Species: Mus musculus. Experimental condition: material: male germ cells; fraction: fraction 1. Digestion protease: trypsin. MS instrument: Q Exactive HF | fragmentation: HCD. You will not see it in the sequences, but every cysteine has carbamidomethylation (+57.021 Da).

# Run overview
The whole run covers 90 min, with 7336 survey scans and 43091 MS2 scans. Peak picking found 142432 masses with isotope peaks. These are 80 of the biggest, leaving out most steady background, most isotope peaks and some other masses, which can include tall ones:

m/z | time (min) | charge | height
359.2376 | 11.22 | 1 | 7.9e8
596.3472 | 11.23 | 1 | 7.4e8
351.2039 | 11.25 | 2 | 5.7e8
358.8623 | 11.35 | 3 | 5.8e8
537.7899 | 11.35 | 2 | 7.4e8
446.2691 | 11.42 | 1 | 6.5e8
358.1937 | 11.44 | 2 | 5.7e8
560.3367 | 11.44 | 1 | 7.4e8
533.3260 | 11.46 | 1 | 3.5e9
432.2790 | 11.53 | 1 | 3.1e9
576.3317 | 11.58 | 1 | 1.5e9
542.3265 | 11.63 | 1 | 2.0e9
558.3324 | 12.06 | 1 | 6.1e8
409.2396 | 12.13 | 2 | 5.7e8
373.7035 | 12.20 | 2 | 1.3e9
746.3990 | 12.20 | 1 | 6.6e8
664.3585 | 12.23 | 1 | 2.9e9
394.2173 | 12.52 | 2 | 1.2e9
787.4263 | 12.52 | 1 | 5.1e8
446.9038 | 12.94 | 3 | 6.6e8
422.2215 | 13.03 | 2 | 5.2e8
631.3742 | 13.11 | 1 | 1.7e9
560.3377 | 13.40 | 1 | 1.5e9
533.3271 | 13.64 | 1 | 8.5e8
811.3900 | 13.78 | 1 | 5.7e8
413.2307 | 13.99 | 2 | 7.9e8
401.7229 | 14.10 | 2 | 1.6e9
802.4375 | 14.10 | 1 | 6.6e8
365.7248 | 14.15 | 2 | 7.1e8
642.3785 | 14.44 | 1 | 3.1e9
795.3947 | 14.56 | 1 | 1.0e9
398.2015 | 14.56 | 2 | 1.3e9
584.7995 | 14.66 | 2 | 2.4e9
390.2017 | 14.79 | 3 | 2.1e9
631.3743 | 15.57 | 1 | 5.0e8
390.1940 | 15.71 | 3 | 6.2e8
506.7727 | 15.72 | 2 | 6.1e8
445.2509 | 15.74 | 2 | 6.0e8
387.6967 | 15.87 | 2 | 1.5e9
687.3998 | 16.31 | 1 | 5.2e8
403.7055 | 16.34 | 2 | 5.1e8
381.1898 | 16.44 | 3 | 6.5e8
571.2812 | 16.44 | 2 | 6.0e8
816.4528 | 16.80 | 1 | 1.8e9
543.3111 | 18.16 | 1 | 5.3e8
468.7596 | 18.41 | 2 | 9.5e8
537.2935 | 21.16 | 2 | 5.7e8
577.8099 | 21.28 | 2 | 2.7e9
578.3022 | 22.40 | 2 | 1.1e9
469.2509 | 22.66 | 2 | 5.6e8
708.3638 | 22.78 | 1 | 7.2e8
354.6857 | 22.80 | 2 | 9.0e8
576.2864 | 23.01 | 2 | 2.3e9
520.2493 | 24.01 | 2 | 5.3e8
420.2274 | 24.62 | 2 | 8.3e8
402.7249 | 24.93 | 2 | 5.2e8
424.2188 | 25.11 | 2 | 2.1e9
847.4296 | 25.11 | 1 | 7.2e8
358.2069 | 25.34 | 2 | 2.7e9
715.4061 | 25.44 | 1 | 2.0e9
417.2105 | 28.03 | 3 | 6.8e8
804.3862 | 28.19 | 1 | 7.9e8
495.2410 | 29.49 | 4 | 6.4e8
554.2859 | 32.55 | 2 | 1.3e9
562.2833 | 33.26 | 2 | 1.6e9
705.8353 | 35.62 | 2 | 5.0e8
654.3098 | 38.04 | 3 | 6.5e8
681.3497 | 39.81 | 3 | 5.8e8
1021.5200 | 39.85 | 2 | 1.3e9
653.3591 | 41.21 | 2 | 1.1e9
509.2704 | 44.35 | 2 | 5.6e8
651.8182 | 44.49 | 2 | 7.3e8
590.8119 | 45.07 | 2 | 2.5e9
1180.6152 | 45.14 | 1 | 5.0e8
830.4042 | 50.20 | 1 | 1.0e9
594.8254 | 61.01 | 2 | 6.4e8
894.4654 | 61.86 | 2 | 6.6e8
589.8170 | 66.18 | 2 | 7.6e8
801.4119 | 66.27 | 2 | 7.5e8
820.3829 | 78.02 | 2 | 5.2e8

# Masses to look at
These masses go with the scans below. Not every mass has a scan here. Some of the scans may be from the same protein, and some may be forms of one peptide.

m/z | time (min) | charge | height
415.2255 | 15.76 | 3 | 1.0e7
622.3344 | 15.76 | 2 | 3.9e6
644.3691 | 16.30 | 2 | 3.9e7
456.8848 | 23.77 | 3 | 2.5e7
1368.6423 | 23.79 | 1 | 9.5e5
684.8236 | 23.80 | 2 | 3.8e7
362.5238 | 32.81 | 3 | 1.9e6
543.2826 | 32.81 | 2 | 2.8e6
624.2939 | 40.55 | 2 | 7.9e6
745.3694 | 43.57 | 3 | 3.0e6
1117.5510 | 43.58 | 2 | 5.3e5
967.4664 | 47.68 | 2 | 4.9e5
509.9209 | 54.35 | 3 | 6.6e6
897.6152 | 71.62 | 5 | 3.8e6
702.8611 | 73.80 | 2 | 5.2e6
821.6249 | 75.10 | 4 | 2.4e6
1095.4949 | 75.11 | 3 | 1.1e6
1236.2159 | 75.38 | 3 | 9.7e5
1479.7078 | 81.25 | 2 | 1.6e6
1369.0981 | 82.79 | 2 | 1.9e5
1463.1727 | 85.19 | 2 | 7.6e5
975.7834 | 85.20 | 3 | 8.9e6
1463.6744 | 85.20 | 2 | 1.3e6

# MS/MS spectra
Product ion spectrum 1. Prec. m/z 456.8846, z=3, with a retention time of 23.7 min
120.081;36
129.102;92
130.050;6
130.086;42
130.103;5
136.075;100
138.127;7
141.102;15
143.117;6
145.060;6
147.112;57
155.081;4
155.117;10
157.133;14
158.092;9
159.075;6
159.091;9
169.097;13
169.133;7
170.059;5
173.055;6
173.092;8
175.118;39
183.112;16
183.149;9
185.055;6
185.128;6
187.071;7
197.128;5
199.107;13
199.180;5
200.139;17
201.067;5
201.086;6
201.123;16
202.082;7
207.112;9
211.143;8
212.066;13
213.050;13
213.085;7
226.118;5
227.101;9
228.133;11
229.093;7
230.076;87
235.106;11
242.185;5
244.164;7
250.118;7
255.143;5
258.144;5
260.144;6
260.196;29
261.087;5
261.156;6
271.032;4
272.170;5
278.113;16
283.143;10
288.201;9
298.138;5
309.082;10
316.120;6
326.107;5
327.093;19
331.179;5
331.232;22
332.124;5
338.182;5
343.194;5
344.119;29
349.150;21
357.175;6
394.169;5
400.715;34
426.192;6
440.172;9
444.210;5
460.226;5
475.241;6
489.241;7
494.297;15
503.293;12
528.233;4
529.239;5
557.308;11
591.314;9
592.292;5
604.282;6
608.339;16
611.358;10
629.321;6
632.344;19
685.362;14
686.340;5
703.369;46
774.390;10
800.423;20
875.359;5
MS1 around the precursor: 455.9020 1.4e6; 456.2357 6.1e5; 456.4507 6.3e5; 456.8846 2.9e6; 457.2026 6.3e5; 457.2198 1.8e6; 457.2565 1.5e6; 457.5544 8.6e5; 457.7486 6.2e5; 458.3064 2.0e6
Assignment: MKAEDGENYAIK
Confidence: 99%
Also possible: none
Assignments: {"y1-H2O": 129.102, "y1-NH3": 130.086, "y1-H2O iso1": 130.103, "imm. Y": 136.075, "y1": 147.112, "y2-H2O": 242.185, "b2": 260.144, "y2": 260.196, "b3": 331.179, "y3": 331.232, "internal-NYA": 349.150, "internal-KAED": 444.210, "b4": 460.226, "y4": 494.297, "y5-NH3": 591.314, "y5": 608.339, "b8": 875.359}

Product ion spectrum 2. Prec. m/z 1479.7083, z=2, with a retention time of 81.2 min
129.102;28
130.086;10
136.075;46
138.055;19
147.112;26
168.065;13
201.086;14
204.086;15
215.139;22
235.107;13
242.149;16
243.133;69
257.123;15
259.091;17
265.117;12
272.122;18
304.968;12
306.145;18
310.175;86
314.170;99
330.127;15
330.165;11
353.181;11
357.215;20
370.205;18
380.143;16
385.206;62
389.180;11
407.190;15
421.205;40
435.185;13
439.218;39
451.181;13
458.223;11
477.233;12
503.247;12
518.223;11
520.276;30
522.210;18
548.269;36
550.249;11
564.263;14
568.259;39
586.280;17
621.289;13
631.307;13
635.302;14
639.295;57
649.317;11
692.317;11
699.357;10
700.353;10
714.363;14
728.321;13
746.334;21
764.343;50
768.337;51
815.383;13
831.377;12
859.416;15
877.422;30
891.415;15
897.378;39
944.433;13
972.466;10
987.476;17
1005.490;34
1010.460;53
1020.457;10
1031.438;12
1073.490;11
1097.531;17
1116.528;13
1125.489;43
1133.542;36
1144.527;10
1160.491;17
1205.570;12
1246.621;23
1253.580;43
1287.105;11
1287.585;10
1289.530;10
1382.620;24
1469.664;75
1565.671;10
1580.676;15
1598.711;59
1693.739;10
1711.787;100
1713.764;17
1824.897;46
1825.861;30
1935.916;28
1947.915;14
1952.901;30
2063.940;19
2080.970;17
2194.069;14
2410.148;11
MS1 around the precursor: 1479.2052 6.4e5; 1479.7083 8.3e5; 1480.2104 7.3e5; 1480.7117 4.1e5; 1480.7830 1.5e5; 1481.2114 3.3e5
Assignment: LEAAYTDLQQILESEKDLEEAEEYK as its M+1 isotope
Confidence: 99%
Also possible: none
Assignments: {"y1-H2O": 129.102, "y1-NH3": 130.086, "imm. Y": 136.075, "y1": 147.112, "internal-EA": 201.086, "a2": 215.139, "internal-AY": 235.107, "internal-LQ": 242.149, "b2": 243.133, "internal-QQ": 257.123, "internal-EE": 259.091, "internal-YT": 265.117, "internal-EAA": 272.122, "internal-AAY": 306.145, "y2": 310.175, "b3": 314.170, "internal-EEA": 330.127, "internal-TDL": 330.165, "a4": 357.215, "internal-LQQ": 370.205, "internal-YTD": 380.143, "b4": 385.206, "internal-AAYT": 407.190, "y3-H2O": 421.205, "internal-EAAY": 435.185, "y3": 439.218, "internal-AYTD": 451.181, "internal-TDLQ": 458.223, "a5": 520.276, "b5": 548.269, "y4-H2O": 550.249, "y4": 568.259, "y5-H2O": 621.289, "b6-H2O": 631.307, "y5": 639.295, "b6": 649.317, "b7-H2O": 746.334, "b7": 764.343, "y6": 768.337, "b8-H2O": 859.416, "b8": 877.422, "y7": 897.378, "b9-H2O": 987.476, "b9": 1005.490, "y8": 1010.460, "y18(2+)": 1097.531, "b10-NH3": 1116.528, "y9": 1125.489, "b10": 1133.542, "y20(2+)": 1205.570, "b11": 1246.621, "y10": 1253.580, "y21(2+)": 1287.105, "y11": 1382.620, "y12": 1469.664, "y13-H2O": 1580.676, "y13": 1598.711, "y14": 1711.787, "y16-NH3": 1935.916, "y16": 1952.901, "y17-NH3": 2063.940, "y17": 2080.970, "y18": 2194.069, "y20": 2410.148}

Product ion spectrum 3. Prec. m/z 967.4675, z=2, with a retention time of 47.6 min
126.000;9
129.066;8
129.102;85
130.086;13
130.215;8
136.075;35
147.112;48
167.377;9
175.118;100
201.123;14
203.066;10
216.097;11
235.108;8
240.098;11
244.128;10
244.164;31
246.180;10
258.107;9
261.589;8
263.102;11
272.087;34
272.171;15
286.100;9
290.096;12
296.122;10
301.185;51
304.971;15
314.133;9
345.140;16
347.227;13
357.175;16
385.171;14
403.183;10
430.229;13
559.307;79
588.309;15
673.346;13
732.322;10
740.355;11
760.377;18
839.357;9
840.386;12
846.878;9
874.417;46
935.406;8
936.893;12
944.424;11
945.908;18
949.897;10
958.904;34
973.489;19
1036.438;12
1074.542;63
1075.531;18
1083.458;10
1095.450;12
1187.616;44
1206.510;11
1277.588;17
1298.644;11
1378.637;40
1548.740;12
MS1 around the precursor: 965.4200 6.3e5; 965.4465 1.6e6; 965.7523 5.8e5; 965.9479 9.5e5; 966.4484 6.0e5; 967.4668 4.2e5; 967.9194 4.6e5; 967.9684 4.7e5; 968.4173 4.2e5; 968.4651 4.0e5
Assignment: SN(+0.98)SLSEQLTVNSNPDTVK
Confidence: 98%
Also possible: none
Assignments: {"y1-H2O": 129.102, "y1-NH3": 130.086, "y1": 147.112, "b2": 203.066, "y2": 246.180, "b3-H2O": 272.087, "b3": 290.096, "internal-PDT-H2O": 296.122, "internal-PDT": 314.133, "internal-SEQ": 345.140, "y3": 347.227, "b4-H2O": 385.171, "b4": 403.183, "y5": 559.307, "y6": 673.346, "y7": 760.377, "y8": 874.417, "b9-NH3": 944.424, "y9": 973.489, "y10": 1074.542, "y11": 1187.616, "y12-NH3": 1298.644}

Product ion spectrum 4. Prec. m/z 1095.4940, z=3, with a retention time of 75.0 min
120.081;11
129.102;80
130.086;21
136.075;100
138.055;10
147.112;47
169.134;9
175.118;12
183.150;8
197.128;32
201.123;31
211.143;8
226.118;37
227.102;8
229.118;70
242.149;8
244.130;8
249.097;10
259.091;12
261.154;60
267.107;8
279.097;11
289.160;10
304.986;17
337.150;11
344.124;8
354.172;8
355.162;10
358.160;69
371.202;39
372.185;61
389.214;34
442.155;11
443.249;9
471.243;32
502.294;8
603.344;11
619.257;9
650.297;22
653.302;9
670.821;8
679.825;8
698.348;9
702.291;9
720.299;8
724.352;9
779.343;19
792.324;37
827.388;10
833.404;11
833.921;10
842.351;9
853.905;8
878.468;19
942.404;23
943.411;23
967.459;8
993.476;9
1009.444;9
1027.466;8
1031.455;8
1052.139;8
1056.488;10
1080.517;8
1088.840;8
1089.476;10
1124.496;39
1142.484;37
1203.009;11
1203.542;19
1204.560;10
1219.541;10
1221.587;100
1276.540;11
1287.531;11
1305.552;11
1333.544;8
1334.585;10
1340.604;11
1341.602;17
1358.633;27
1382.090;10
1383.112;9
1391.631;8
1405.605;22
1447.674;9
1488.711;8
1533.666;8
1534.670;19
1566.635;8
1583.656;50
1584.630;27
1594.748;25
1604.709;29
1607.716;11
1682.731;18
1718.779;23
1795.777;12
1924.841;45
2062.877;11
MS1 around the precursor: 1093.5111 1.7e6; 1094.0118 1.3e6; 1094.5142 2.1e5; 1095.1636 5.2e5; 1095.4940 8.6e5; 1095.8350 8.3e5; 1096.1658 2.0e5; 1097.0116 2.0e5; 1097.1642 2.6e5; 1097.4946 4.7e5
Assignment: EPVTRDEAEDYYDVIEHPMDFQTIQNK as its M+2 isotope
Confidence: 99%
Also possible: none
Assignments: {"imm. F": 120.081, "y1-H2O": 129.102, "y1-NH3": 130.086, "imm. Y": 136.075, "y1": 147.112, "internal-PV-CO": 169.134, "internal-PV": 197.128, "internal-VT": 201.123, "b2": 227.102, "internal-IQ": 242.149, "y2-NH3": 244.130, "internal-EH-H2O": 249.097, "y2": 261.154, "internal-EH": 267.107, "internal-DY": 279.097, "internal-PMD": 344.124, "y3-H2O": 371.202, "y3-NH3": 372.185, "y3": 389.214, "internal-DYY": 442.155, "y4": 502.294, "y5": 603.344, "y11-H2O(2+)": 670.821, "y11(2+)": 679.825, "b6": 698.348, "internal-PMDFQT": 720.299, "b13(2+)": 792.324, "b7": 827.388, "y7": 878.468, "b9-H2O": 1009.444, "b9": 1027.466, "b17(2+)": 1031.455, "precursor-H2O(3+)": 1088.840, "b10-H2O": 1124.496, "b10": 1142.484, "b20(2+)": 1203.009, "y10-NH3": 1204.560, "y20-H2O(2+)": 1219.541, "y10": 1221.587, "b21(2+)": 1276.540, "b11-H2O": 1287.531, "b11": 1305.552, "y11-NH3": 1341.602, "y11": 1358.633, "b23-H2O(2+)": 1382.090, "b13-NH3": 1566.635, "b13": 1583.656, "b14": 1682.731, "b15": 1795.777, "b16": 1924.841}

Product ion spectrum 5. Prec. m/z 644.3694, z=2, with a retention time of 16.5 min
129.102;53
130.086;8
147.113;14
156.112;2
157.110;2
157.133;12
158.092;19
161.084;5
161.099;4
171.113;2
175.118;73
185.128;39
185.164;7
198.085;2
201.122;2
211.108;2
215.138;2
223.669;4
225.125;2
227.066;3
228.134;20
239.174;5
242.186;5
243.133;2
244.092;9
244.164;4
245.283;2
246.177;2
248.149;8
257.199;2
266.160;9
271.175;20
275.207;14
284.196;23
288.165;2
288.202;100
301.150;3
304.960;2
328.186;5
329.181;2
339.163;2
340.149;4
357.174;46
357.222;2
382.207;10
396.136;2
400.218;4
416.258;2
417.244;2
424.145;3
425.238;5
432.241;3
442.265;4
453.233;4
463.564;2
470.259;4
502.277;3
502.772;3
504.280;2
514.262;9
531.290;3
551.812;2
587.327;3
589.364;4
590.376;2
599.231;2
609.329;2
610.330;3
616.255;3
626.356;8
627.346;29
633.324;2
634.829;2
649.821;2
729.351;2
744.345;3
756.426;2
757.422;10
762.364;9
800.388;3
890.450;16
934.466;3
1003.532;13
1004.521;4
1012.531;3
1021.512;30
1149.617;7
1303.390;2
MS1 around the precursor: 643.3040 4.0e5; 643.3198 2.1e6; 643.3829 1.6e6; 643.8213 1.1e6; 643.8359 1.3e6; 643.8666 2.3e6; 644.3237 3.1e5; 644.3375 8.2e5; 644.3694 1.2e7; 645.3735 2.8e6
Assignment: LAVLKEENDKK as its M+1 isotope
Confidence: 99%
Also possible: none
Assignments: {"y1-H2O": 129.102, "y1-NH3": 130.086, "y1": 147.113, "a2": 157.133, "b2": 185.128, "y2-H2O": 257.199, "y2": 275.207, "b3": 284.196, "y8(2+)": 502.277, "y4": 504.280, "y9(2+)": 551.812, "y10(2+)": 587.327, "y5": 633.324, "y6-H2O": 744.345, "y6": 762.364, "y7": 890.450, "y8": 1003.532, "b9": 1012.531}

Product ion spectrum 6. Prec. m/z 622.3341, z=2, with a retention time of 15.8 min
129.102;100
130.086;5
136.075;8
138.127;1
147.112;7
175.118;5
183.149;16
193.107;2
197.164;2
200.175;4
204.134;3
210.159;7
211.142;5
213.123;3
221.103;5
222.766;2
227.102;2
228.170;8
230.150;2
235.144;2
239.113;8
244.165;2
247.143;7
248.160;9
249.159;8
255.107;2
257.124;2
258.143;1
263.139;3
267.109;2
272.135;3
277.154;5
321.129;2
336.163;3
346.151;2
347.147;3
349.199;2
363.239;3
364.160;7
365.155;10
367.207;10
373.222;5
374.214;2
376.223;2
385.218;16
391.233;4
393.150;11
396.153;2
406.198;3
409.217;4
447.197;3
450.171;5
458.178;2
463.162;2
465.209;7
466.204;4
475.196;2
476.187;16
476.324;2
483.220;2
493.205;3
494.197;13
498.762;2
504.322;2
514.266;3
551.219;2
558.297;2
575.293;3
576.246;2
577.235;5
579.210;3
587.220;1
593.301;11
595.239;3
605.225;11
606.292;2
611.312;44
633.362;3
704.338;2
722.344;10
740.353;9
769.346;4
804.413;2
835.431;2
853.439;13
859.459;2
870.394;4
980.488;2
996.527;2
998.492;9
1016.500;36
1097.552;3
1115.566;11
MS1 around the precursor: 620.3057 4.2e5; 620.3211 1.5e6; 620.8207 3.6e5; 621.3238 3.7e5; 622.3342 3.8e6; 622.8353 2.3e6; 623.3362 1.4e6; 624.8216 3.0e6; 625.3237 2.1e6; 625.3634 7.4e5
Assignment: KVYLEPEHTK
Confidence: 99%
Also possible: none
Assignments: {"y1-H2O": 129.102, "y1-NH3": 130.086, "imm. Y": 136.075, "y1": 147.112, "a2": 200.175, "b2-H2O": 210.159, "b2-NH3": 211.142, "internal-HT-H2O": 221.103, "internal-EP": 227.102, "b2": 228.170, "y2-H2O": 230.150, "internal-VY-CO": 235.144, "internal-HT": 239.113, "y2": 248.160, "internal-YL-CO": 249.159, "internal-VY": 263.139, "internal-EH": 267.109, "internal-YL": 277.154, "internal-PEH-H2O": 346.151, "a3": 363.239, "internal-PEH": 364.160, "y3-H2O": 367.207, "b3-H2O": 373.222, "b3-NH3": 374.214, "internal-VYL": 376.223, "y3": 385.218, "b3": 391.233, "internal-YLE": 406.198, "internal-PEHT": 465.209, "a4": 476.324, "internal-EPEH": 493.205, "b8(2+)": 498.762, "b4": 504.322, "y4": 514.266, "y9(2+)": 558.297, "y5-H2O": 593.301, "y5": 611.312, "b5": 633.362, "y6-H2O": 722.344, "y6": 740.353, "y7-H2O": 835.431, "y7": 853.439, "b7": 859.459, "b8": 996.527, "y8-H2O": 998.492, "y8": 1016.500, "b9": 1097.552, "y9": 1115.566}

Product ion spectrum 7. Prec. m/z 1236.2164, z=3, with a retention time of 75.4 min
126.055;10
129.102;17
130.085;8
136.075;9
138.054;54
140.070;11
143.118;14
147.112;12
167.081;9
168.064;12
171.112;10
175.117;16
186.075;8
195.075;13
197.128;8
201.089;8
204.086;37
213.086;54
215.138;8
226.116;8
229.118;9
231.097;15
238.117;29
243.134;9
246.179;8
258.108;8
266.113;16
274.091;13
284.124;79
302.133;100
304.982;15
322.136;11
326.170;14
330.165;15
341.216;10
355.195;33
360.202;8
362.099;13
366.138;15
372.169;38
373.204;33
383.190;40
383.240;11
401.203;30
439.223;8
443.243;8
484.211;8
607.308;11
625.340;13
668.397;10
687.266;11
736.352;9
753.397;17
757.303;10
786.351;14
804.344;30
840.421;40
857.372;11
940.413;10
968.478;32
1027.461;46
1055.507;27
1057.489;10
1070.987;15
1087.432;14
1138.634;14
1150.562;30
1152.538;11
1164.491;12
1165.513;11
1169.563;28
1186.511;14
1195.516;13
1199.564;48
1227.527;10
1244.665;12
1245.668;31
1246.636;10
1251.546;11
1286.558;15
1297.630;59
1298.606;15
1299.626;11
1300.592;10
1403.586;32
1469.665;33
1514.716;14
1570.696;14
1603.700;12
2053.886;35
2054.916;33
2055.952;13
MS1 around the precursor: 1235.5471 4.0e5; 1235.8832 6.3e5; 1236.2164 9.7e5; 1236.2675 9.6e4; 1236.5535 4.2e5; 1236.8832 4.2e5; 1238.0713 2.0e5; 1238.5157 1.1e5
Assignment: ETAVMDDLTEVLCSSPGNSGATGDGANSGASGAQNHVK as its M+2 isotope
Confidence: 90%
Also possible: none
Assignments: {"y1-H2O": 129.102, "y1-NH3": 130.085, "internal-AV-CO": 143.118, "y1": 147.112, "internal-AV": 171.112, "internal-LT-H2O": 197.128, "b2-H2O": 213.086, "internal-LT": 215.138, "internal-DL": 229.118, "b2": 231.097, "y2": 246.179, "b3-H2O": 284.124, "b3": 302.133, "internal-DLT": 330.165, "internal-MDD": 362.099, "a4": 373.204, "b4-H2O": 383.190, "y3": 383.240, "b4": 401.203, "internal-PGNSGA": 484.211, "y5": 625.340, "y7": 753.397, "y8": 840.421, "b8-H2O": 857.372, "y10": 968.478, "y23(2+)": 1027.461, "y11": 1055.507, "y24(2+)": 1070.987, "y12-NH3": 1152.538, "y12": 1169.563, "b11-H2O": 1186.511, "y14": 1297.630, "b12-H2O": 1299.626, "y28(2+)": 1300.592, "y16": 1469.665, "y17": 1570.696}

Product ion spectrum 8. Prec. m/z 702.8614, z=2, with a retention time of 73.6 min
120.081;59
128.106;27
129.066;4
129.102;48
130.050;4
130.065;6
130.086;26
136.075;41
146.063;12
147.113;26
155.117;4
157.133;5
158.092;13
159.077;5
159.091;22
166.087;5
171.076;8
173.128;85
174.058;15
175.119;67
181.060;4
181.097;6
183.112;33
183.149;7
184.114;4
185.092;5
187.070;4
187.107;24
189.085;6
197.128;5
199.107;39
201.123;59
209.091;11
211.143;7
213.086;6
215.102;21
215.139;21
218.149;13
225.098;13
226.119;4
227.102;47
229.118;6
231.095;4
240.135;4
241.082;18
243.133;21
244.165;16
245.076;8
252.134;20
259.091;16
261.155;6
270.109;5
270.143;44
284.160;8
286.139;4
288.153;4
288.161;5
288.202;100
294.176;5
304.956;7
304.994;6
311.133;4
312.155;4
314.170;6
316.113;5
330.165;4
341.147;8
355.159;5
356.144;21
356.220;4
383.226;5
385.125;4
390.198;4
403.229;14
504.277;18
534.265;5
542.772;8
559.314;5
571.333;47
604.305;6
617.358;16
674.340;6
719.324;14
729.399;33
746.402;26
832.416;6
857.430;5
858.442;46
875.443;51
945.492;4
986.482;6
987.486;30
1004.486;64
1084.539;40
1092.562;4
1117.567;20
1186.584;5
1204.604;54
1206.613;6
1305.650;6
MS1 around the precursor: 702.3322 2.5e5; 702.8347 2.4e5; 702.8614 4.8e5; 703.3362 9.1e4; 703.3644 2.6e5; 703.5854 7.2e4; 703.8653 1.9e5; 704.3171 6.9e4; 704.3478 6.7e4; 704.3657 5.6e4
Assignment: VTSLEEELTDLR
Confidence: 99%
Also possible: none
Assignments: {"y1-NH3": 158.092, "a2": 173.128, "y1": 175.119, "b2-H2O": 183.112, "b2-H2O iso1": 184.114, "b2": 201.123, "b3-H2O": 270.143, "b3": 288.153, "y2": 288.202, "internal-SLE-H2O": 312.155, "internal-SLE": 330.165, "b4-H2O": 383.226, "y3": 403.229, "y4": 504.277, "y5": 617.358, "y6": 746.402, "y7-H2O": 857.430, "y7": 875.443, "y8-H2O": 986.482, "y8": 1004.486, "y9": 1117.567, "y10-H2O": 1186.584, "y10": 1204.604, "y11": 1305.650}

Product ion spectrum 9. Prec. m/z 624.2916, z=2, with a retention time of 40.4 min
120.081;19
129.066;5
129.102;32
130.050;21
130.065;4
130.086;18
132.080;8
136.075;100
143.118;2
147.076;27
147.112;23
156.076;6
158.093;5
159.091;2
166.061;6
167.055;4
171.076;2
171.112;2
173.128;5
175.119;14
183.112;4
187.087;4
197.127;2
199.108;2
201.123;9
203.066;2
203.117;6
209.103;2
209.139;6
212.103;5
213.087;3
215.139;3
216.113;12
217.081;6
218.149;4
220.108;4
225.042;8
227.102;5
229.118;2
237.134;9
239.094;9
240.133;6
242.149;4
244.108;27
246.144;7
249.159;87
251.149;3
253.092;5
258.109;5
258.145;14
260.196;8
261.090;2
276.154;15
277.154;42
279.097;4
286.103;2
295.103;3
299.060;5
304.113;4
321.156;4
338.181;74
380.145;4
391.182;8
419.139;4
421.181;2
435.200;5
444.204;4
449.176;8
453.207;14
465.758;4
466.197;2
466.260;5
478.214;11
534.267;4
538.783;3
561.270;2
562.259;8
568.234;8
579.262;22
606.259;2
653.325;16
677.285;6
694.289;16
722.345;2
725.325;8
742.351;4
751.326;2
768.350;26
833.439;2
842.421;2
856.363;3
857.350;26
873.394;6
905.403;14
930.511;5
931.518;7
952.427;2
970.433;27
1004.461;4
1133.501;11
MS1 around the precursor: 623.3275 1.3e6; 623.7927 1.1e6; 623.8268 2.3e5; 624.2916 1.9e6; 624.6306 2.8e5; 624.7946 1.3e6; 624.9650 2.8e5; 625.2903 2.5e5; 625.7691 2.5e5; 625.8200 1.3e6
Assignment: GWVHN(+0.98)SIDYR
Confidence: 95%
Also possible: none
Assignments: {"imm. Y": 136.075, "y1-NH3": 158.093, "imm. W": 159.091, "y1": 175.119, "a2": 216.113, "b2": 244.108, "y2-NH3": 321.156, "y2": 338.181, "y3-H2O": 435.200, "y7-H2O(2+)": 444.204, "y3": 453.207, "y5": 653.325, "y6-NH3": 751.326, "y6": 768.350, "y7": 905.403}
Apparently also in the isolation window: IYLYDTSDEK (2+, m/z 623.80): y1 147.112, y2 276.154, b2 277.154, y3 391.182, y4 478.214, y5 579.262, y6 694.289, y7 857.350, y8 970.433, y9 1133.501

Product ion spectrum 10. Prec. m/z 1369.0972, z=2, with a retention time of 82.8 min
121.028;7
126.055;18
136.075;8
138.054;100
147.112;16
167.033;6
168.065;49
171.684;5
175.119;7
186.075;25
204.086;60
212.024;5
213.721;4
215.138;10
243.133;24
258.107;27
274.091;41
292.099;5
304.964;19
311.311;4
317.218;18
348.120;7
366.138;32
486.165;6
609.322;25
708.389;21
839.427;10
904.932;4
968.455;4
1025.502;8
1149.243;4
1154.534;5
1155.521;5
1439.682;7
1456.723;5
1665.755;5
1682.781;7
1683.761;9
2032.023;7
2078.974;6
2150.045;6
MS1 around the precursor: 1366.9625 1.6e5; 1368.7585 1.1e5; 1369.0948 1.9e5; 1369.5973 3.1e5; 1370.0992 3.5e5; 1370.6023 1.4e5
Assignment: SSTMDYQELNEDGELWMVYEGLK
Confidence: 90%
Also possible: none
Assignments: {"imm. Y": 136.075, "y1": 147.112, "b3-H2O": 258.107, "y3": 317.218, "internal-TMD": 348.120, "y5": 609.322, "y6": 708.389, "y7": 839.427, "y8": 1025.502, "y12": 1439.682, "y14-NH3": 1665.755, "y14": 1682.781}

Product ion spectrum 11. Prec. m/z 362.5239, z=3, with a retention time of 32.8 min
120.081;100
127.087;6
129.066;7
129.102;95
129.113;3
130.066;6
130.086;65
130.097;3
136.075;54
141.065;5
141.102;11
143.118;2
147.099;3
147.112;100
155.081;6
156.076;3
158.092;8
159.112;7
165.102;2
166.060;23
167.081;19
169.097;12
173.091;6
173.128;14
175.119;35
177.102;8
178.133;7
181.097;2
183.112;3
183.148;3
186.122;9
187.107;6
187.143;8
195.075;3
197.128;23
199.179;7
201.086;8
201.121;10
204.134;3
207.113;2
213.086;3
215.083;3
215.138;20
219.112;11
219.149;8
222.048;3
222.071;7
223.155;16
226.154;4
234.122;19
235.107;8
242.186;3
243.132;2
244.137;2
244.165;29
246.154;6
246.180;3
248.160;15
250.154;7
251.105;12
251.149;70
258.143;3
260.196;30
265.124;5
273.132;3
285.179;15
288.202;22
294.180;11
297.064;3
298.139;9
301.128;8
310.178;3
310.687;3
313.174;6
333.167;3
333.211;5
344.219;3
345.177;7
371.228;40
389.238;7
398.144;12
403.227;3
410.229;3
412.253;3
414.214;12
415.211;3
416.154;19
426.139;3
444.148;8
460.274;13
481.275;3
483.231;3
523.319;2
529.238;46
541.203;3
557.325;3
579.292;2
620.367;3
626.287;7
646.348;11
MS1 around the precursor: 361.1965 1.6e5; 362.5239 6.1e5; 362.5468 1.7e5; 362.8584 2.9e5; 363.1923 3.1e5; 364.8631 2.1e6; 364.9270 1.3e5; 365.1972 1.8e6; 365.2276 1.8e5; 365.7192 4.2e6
Assignment: LHYDPAELK
Confidence: 99%
Also possible: none
Assignments: {"y1-H2O": 129.102, "y1-NH3": 130.086, "imm. Y": 136.075, "y1": 147.112, "a2": 223.155, "y2-H2O": 242.186, "b2": 251.149, "y2": 260.196, "b4(2+)": 265.124, "internal-PAE": 298.139, "y3-H2O": 371.228, "y3": 389.238, "b3": 414.214, "internal-HYD": 416.154, "y4": 460.274, "b4": 529.238, "y5": 557.325, "b5": 626.287}

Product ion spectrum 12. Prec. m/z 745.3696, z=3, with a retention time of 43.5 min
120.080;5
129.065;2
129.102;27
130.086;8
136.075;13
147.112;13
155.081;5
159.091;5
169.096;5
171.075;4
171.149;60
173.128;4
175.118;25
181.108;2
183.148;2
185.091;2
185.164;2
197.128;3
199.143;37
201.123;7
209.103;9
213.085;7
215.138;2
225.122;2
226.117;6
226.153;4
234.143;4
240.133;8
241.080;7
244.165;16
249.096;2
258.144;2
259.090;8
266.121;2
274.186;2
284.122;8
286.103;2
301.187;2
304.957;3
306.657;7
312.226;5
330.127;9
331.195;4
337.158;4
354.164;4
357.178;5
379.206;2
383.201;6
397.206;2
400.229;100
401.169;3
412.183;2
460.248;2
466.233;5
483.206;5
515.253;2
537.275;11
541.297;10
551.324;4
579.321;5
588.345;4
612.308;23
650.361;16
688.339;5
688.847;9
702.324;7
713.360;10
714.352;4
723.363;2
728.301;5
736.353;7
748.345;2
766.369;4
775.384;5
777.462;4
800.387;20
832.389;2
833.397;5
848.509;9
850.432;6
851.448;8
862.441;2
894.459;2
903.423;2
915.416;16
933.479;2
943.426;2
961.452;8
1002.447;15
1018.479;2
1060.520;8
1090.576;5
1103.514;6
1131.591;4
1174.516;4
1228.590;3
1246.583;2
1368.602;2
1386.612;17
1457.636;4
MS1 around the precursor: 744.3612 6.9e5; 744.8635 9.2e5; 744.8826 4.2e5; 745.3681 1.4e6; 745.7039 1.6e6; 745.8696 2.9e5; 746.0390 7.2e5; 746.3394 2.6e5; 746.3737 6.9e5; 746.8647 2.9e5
Assignment: VVLSLQHAPDATSN(+0.98)STPDPQR
Confidence: 99%
Also possible: none
Assignments: {"internal-AP": 169.096, "a2": 171.149, "internal-LS-CO": 173.128, "y1": 175.118, "internal-HA-CO": 181.108, "internal-PD-CO": 185.091, "b2": 199.143, "internal-LS": 201.123, "internal-HA": 209.103, "internal-PD": 213.085, "internal-PQ": 226.117, "internal-APD": 284.122, "y5(2+)": 306.657, "b3": 312.226, "internal-QHA": 337.158, "y6(2+)": 357.178, "internal-LQH": 379.206, "y3-NH3": 383.201, "y3": 400.229, "y4": 515.253, "y5": 612.308, "y6": 713.360, "b7": 777.462, "y7": 800.387, "b8": 848.509, "y8": 915.416, "y9": 1002.447, "y19(2+)": 1018.479, "y10": 1103.514, "y11": 1174.516, "y13-H2O": 1368.602, "y13": 1386.612, "y14": 1457.636}

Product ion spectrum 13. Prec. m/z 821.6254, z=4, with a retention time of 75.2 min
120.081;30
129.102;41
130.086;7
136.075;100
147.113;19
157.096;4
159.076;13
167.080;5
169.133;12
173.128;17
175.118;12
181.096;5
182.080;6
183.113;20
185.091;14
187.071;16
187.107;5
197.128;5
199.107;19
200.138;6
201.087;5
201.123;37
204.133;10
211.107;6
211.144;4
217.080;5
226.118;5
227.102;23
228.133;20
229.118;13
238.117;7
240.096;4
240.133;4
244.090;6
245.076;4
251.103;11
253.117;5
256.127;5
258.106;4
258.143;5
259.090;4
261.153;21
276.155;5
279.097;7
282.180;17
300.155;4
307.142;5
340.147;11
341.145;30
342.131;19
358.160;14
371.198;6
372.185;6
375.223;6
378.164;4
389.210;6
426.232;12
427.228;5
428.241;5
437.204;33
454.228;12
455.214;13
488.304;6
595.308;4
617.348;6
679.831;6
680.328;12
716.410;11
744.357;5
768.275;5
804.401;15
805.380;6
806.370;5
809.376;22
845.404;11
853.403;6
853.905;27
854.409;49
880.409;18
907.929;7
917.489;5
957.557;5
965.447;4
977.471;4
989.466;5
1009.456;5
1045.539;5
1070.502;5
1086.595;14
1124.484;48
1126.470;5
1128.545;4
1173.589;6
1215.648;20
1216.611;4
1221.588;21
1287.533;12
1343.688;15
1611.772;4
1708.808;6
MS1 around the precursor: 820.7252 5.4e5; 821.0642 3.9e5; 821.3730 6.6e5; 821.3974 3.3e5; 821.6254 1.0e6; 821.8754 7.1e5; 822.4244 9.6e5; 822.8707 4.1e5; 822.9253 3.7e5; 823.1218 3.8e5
Assignment: EPVTRDEAEDYYDVIEHPMDFQTIQNK as its M+1 isotope
Confidence: 90%
Also possible: none
Assignments: {"imm. F": 120.081, "y1-H2O": 129.102, "y1-NH3": 130.086, "imm. Y": 136.075, "y1": 147.113, "a2": 199.107, "b2": 227.102, "y2": 261.153, "y3-NH3": 372.185, "internal-YDV": 378.164, "y3": 389.210, "y11(2+)": 679.831, "b6-H2O": 680.328, "y12(2+)": 744.357, "b7-H2O": 809.376, "b8-H2O": 880.409, "y15(2+)": 907.929, "b24(3+)": 965.447, "y16(2+)": 989.466, "b9-H2O": 1009.456, "b10-H2O": 1124.484, "y10": 1221.588, "b11-H2O": 1287.533}

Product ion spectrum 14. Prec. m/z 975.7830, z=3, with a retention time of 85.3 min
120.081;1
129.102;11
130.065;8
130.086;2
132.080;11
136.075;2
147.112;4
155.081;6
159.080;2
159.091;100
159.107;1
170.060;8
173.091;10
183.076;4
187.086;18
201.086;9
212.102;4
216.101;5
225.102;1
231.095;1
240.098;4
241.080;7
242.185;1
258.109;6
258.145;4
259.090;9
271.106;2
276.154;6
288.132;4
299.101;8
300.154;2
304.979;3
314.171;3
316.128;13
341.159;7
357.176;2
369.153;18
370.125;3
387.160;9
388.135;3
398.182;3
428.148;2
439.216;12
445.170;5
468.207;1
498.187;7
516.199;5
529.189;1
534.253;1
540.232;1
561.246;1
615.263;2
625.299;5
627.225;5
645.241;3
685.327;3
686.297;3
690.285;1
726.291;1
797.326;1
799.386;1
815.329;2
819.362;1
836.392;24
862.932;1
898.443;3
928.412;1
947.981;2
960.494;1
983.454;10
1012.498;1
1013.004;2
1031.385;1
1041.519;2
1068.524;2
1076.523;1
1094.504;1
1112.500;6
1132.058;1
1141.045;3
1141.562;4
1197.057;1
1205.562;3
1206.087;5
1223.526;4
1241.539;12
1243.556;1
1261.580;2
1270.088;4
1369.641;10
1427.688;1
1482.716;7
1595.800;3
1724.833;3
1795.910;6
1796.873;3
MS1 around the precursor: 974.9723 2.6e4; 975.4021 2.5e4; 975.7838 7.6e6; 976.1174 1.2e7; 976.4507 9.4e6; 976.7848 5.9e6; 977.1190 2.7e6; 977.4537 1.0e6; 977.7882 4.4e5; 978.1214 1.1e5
Assignment: EAWEEEQEVAELLKEEFPNWYEK
Confidence: 99%
Also possible: none
Assignments: {"imm. F": 120.081, "y1-H2O": 129.102, "y1-NH3": 130.086, "imm. Y": 136.075, "y1": 147.112, "imm. W": 159.091, "a2": 173.091, "b2-H2O": 183.076, "b2": 201.086, "internal-PN": 212.102, "internal-EE-CO": 231.095, "internal-EQ-H2O": 240.098, "internal-EE-H2O": 241.080, "internal-LK": 242.185, "internal-EQ": 258.109, "y2-H2O": 258.145, "internal-EE": 259.090, "y2": 276.154, "internal-WE-CO": 288.132, "internal-EVA": 300.154, "internal-AEL": 314.171, "internal-WE": 316.128, "internal-QEV": 357.176, "b3-H2O": 369.153, "internal-EEE-H2O": 370.125, "b3": 387.160, "internal-EEE": 388.135, "internal-PNW": 398.182, "y3": 439.216, "internal-WEE": 445.170, "b4-H2O": 498.187, "b4": 516.199, "internal-KEEF": 534.253, "internal-PNWY": 561.246, "y4": 625.299, "b5-H2O": 627.225, "b5": 645.241, "y10(2+)": 685.327, "internal-PNWYE": 690.285, "y6-NH3": 819.362, "y6": 836.392, "y13(2+)": 862.932, "y14(2+)": 898.443, "y15(2+)": 947.981, "y7": 983.454, "y16(2+)": 1012.498, "y16(2+) iso1": 1013.004, "b8": 1031.385, "y17(2+)": 1076.523, "y8-H2O": 1094.504, "y8": 1112.500, "y18-H2O(2+)": 1132.058, "y18(2+)": 1141.045, "y19-NH3(2+)": 1197.057, "y19(2+)": 1205.562, "y9-H2O": 1223.526, "y9": 1241.539, "y20-NH3(2+)": 1261.580, "y20(2+)": 1270.088, "y10": 1369.641, "y11": 1482.716, "y12": 1595.800, "y13": 1724.833, "y14": 1795.910}

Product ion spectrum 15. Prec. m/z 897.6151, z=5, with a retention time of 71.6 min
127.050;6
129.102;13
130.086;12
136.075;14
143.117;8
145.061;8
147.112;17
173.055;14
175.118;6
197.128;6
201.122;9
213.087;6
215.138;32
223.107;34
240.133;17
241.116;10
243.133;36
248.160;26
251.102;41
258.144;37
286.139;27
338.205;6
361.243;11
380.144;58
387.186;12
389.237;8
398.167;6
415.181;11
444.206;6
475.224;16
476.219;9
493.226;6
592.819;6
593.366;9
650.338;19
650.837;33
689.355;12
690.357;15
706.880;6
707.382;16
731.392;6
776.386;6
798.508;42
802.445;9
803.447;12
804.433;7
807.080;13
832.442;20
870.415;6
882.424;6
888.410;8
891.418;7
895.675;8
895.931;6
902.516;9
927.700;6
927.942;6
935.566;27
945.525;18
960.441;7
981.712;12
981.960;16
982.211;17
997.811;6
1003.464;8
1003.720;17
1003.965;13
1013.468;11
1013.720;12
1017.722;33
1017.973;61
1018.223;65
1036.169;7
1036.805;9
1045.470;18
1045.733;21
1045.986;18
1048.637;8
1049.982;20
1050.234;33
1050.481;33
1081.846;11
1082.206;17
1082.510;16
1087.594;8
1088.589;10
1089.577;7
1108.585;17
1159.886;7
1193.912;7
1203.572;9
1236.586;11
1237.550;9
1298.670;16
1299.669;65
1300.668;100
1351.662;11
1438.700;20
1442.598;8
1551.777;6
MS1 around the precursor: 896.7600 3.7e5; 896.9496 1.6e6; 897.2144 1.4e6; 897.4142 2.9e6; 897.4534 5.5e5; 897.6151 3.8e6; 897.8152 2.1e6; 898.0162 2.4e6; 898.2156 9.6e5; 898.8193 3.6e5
Assignment: N(+0.98)GLEGSSEETSFHDESLQDDREEIENNAYHIHPAGIVLTK as its M+2 isotope
Confidence: 90%
Also possible: none
Assignments: {"y1-H2O": 129.102, "y1-NH3": 130.086, "imm. Y": 136.075, "a2": 145.061, "y1": 147.112, "b2": 173.055, "y2": 248.160, "a3": 258.144, "b3": 286.139, "y3": 361.243, "a4": 387.186, "b4": 415.181, "y8": 798.508, "y21(3+)": 807.080, "y9": 935.566, "y27(3+)": 1036.169, "y30(3+)": 1159.886, "y32(3+)": 1236.586}

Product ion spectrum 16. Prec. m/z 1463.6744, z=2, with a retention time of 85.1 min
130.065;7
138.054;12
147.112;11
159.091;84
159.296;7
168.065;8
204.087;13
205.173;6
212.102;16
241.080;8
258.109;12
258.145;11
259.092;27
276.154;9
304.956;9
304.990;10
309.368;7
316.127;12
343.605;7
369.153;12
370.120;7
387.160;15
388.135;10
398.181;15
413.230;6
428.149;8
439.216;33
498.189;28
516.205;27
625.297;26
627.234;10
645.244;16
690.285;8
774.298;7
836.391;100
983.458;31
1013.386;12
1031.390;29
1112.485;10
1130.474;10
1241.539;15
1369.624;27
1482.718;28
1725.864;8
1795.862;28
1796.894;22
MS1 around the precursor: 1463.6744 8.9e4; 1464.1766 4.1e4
Assignment: EAWEEEQEVAELLKEEFPNWYEK as its M+1 isotope
Confidence: 99%
Also possible: none
Assignments: {"y1": 147.112, "imm. W": 159.091, "internal-PN": 212.102, "internal-EE-H2O": 241.080, "internal-EQ": 258.109, "y2-H2O": 258.145, "internal-EE": 259.092, "y2": 276.154, "internal-WE": 316.127, "b3-H2O": 369.153, "internal-EEE-H2O": 370.120, "b3": 387.160, "internal-EEE": 388.135, "internal-PNW": 398.181, "y3": 439.216, "b4-H2O": 498.189, "b4": 516.205, "y4": 625.297, "b5-H2O": 627.234, "b5": 645.244, "internal-PNWYE": 690.285, "b6": 774.298, "y6": 836.391, "y7": 983.458, "b8-H2O": 1013.386, "b8": 1031.390, "y8": 1112.485, "b9": 1130.474, "y9": 1241.539, "y10": 1369.624, "y11": 1482.718, "y14": 1795.862}

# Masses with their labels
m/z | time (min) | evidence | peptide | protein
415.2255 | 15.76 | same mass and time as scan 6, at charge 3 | KVYLEPEHTK | Mob2
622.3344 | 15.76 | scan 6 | KVYLEPEHTK | Mob2
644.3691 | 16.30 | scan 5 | LAVLKEENDKK as its M+1 isotope | Baz1b
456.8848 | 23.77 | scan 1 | MKAEDGENYAIK | Tbca
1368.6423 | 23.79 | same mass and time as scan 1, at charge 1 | MKAEDGENYAIK | Tbca
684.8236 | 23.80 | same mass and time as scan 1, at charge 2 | MKAEDGENYAIK | Tbca
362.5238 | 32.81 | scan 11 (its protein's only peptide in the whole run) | LHYDPAELK | Phka2 (rests on one peptide)
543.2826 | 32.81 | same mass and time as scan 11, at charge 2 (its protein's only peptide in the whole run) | LHYDPAELK | Phka2 (rests on one peptide)
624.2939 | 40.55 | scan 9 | GWVHN(+0.98)SIDYR | Baz1b
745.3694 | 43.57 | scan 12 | VVLSLQHAPDATSN(+0.98)STPDPQR | Nup98
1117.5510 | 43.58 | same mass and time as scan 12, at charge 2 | VVLSLQHAPDATSN(+0.98)STPDPQR | Nup98
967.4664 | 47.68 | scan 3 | SN(+0.98)SLSEQLTVNSNPDTVK | Fkbp15
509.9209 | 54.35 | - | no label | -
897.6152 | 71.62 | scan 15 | N(+0.98)GLEGSSEETSFHDESLQDDREEIENNAYHIHPAGIVLTK as its M+2 isotope | Nup98
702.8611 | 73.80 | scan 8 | VTSLEEELTDLR | Fkbp15
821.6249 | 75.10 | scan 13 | EPVTRDEAEDYYDVIEHPMDFQTIQNK as its M+1 isotope | Baz1b
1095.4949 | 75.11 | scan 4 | EPVTRDEAEDYYDVIEHPMDFQTIQNK as its M+2 isotope | Baz1b
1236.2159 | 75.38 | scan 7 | ETAVMDDLTEVLCSSPGNSGATGDGANSGASGAQNHVK as its M+2 isotope | Mob2
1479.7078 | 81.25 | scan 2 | LEAAYTDLQQILESEKDLEEAEEYK as its M+1 isotope | Tbca
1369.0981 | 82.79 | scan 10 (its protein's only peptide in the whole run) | SSTMDYQELNEDGELWMVYEGLK | Myo5a (rests on one peptide)
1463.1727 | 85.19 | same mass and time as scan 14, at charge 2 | EAWEEEQEVAELLKEEFPNWYEK | Baz1b
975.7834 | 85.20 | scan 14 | EAWEEEQEVAELLKEEFPNWYEK | Baz1b
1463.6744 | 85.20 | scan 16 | EAWEEEQEVAELLKEEFPNWYEK as its M+1 isotope | Baz1b

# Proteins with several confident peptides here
- Scans 1 and 2: 2 peptides of Tubulin-specific chaperone A (Tbca, P48428). These scans cover residues 40-51 and 71-95 of its 108 residues.
- Scans 3 and 8: 2 peptides of FK506-binding protein 15 (Fkbp15, Q6P9Q6). These scans cover residues 342-359 and 720-731 of its 1216 residues.
- Scans 4, 5, 9, 13, 14 and 16: 4 peptides of Tyrosine-protein kinase BAZ1B (Baz1b, Q9Z277). These scans cover residues 64-86, 782-792, 928-937 and 1362-1388 of its 1479 residues.
- Scans 6 and 7: 2 peptides of MOB kinase activator 2 (Mob2, Q8VI63). These scans cover residues 23-32 and 196-233 of its 235 residues.
- Scans 12 and 15: 2 peptides of Nuclear pore complex protein Nup98-Nup96 (Nup98, Q6PFD9). These scans cover residues 699-738 and 1756-1776 of its 1816 residues.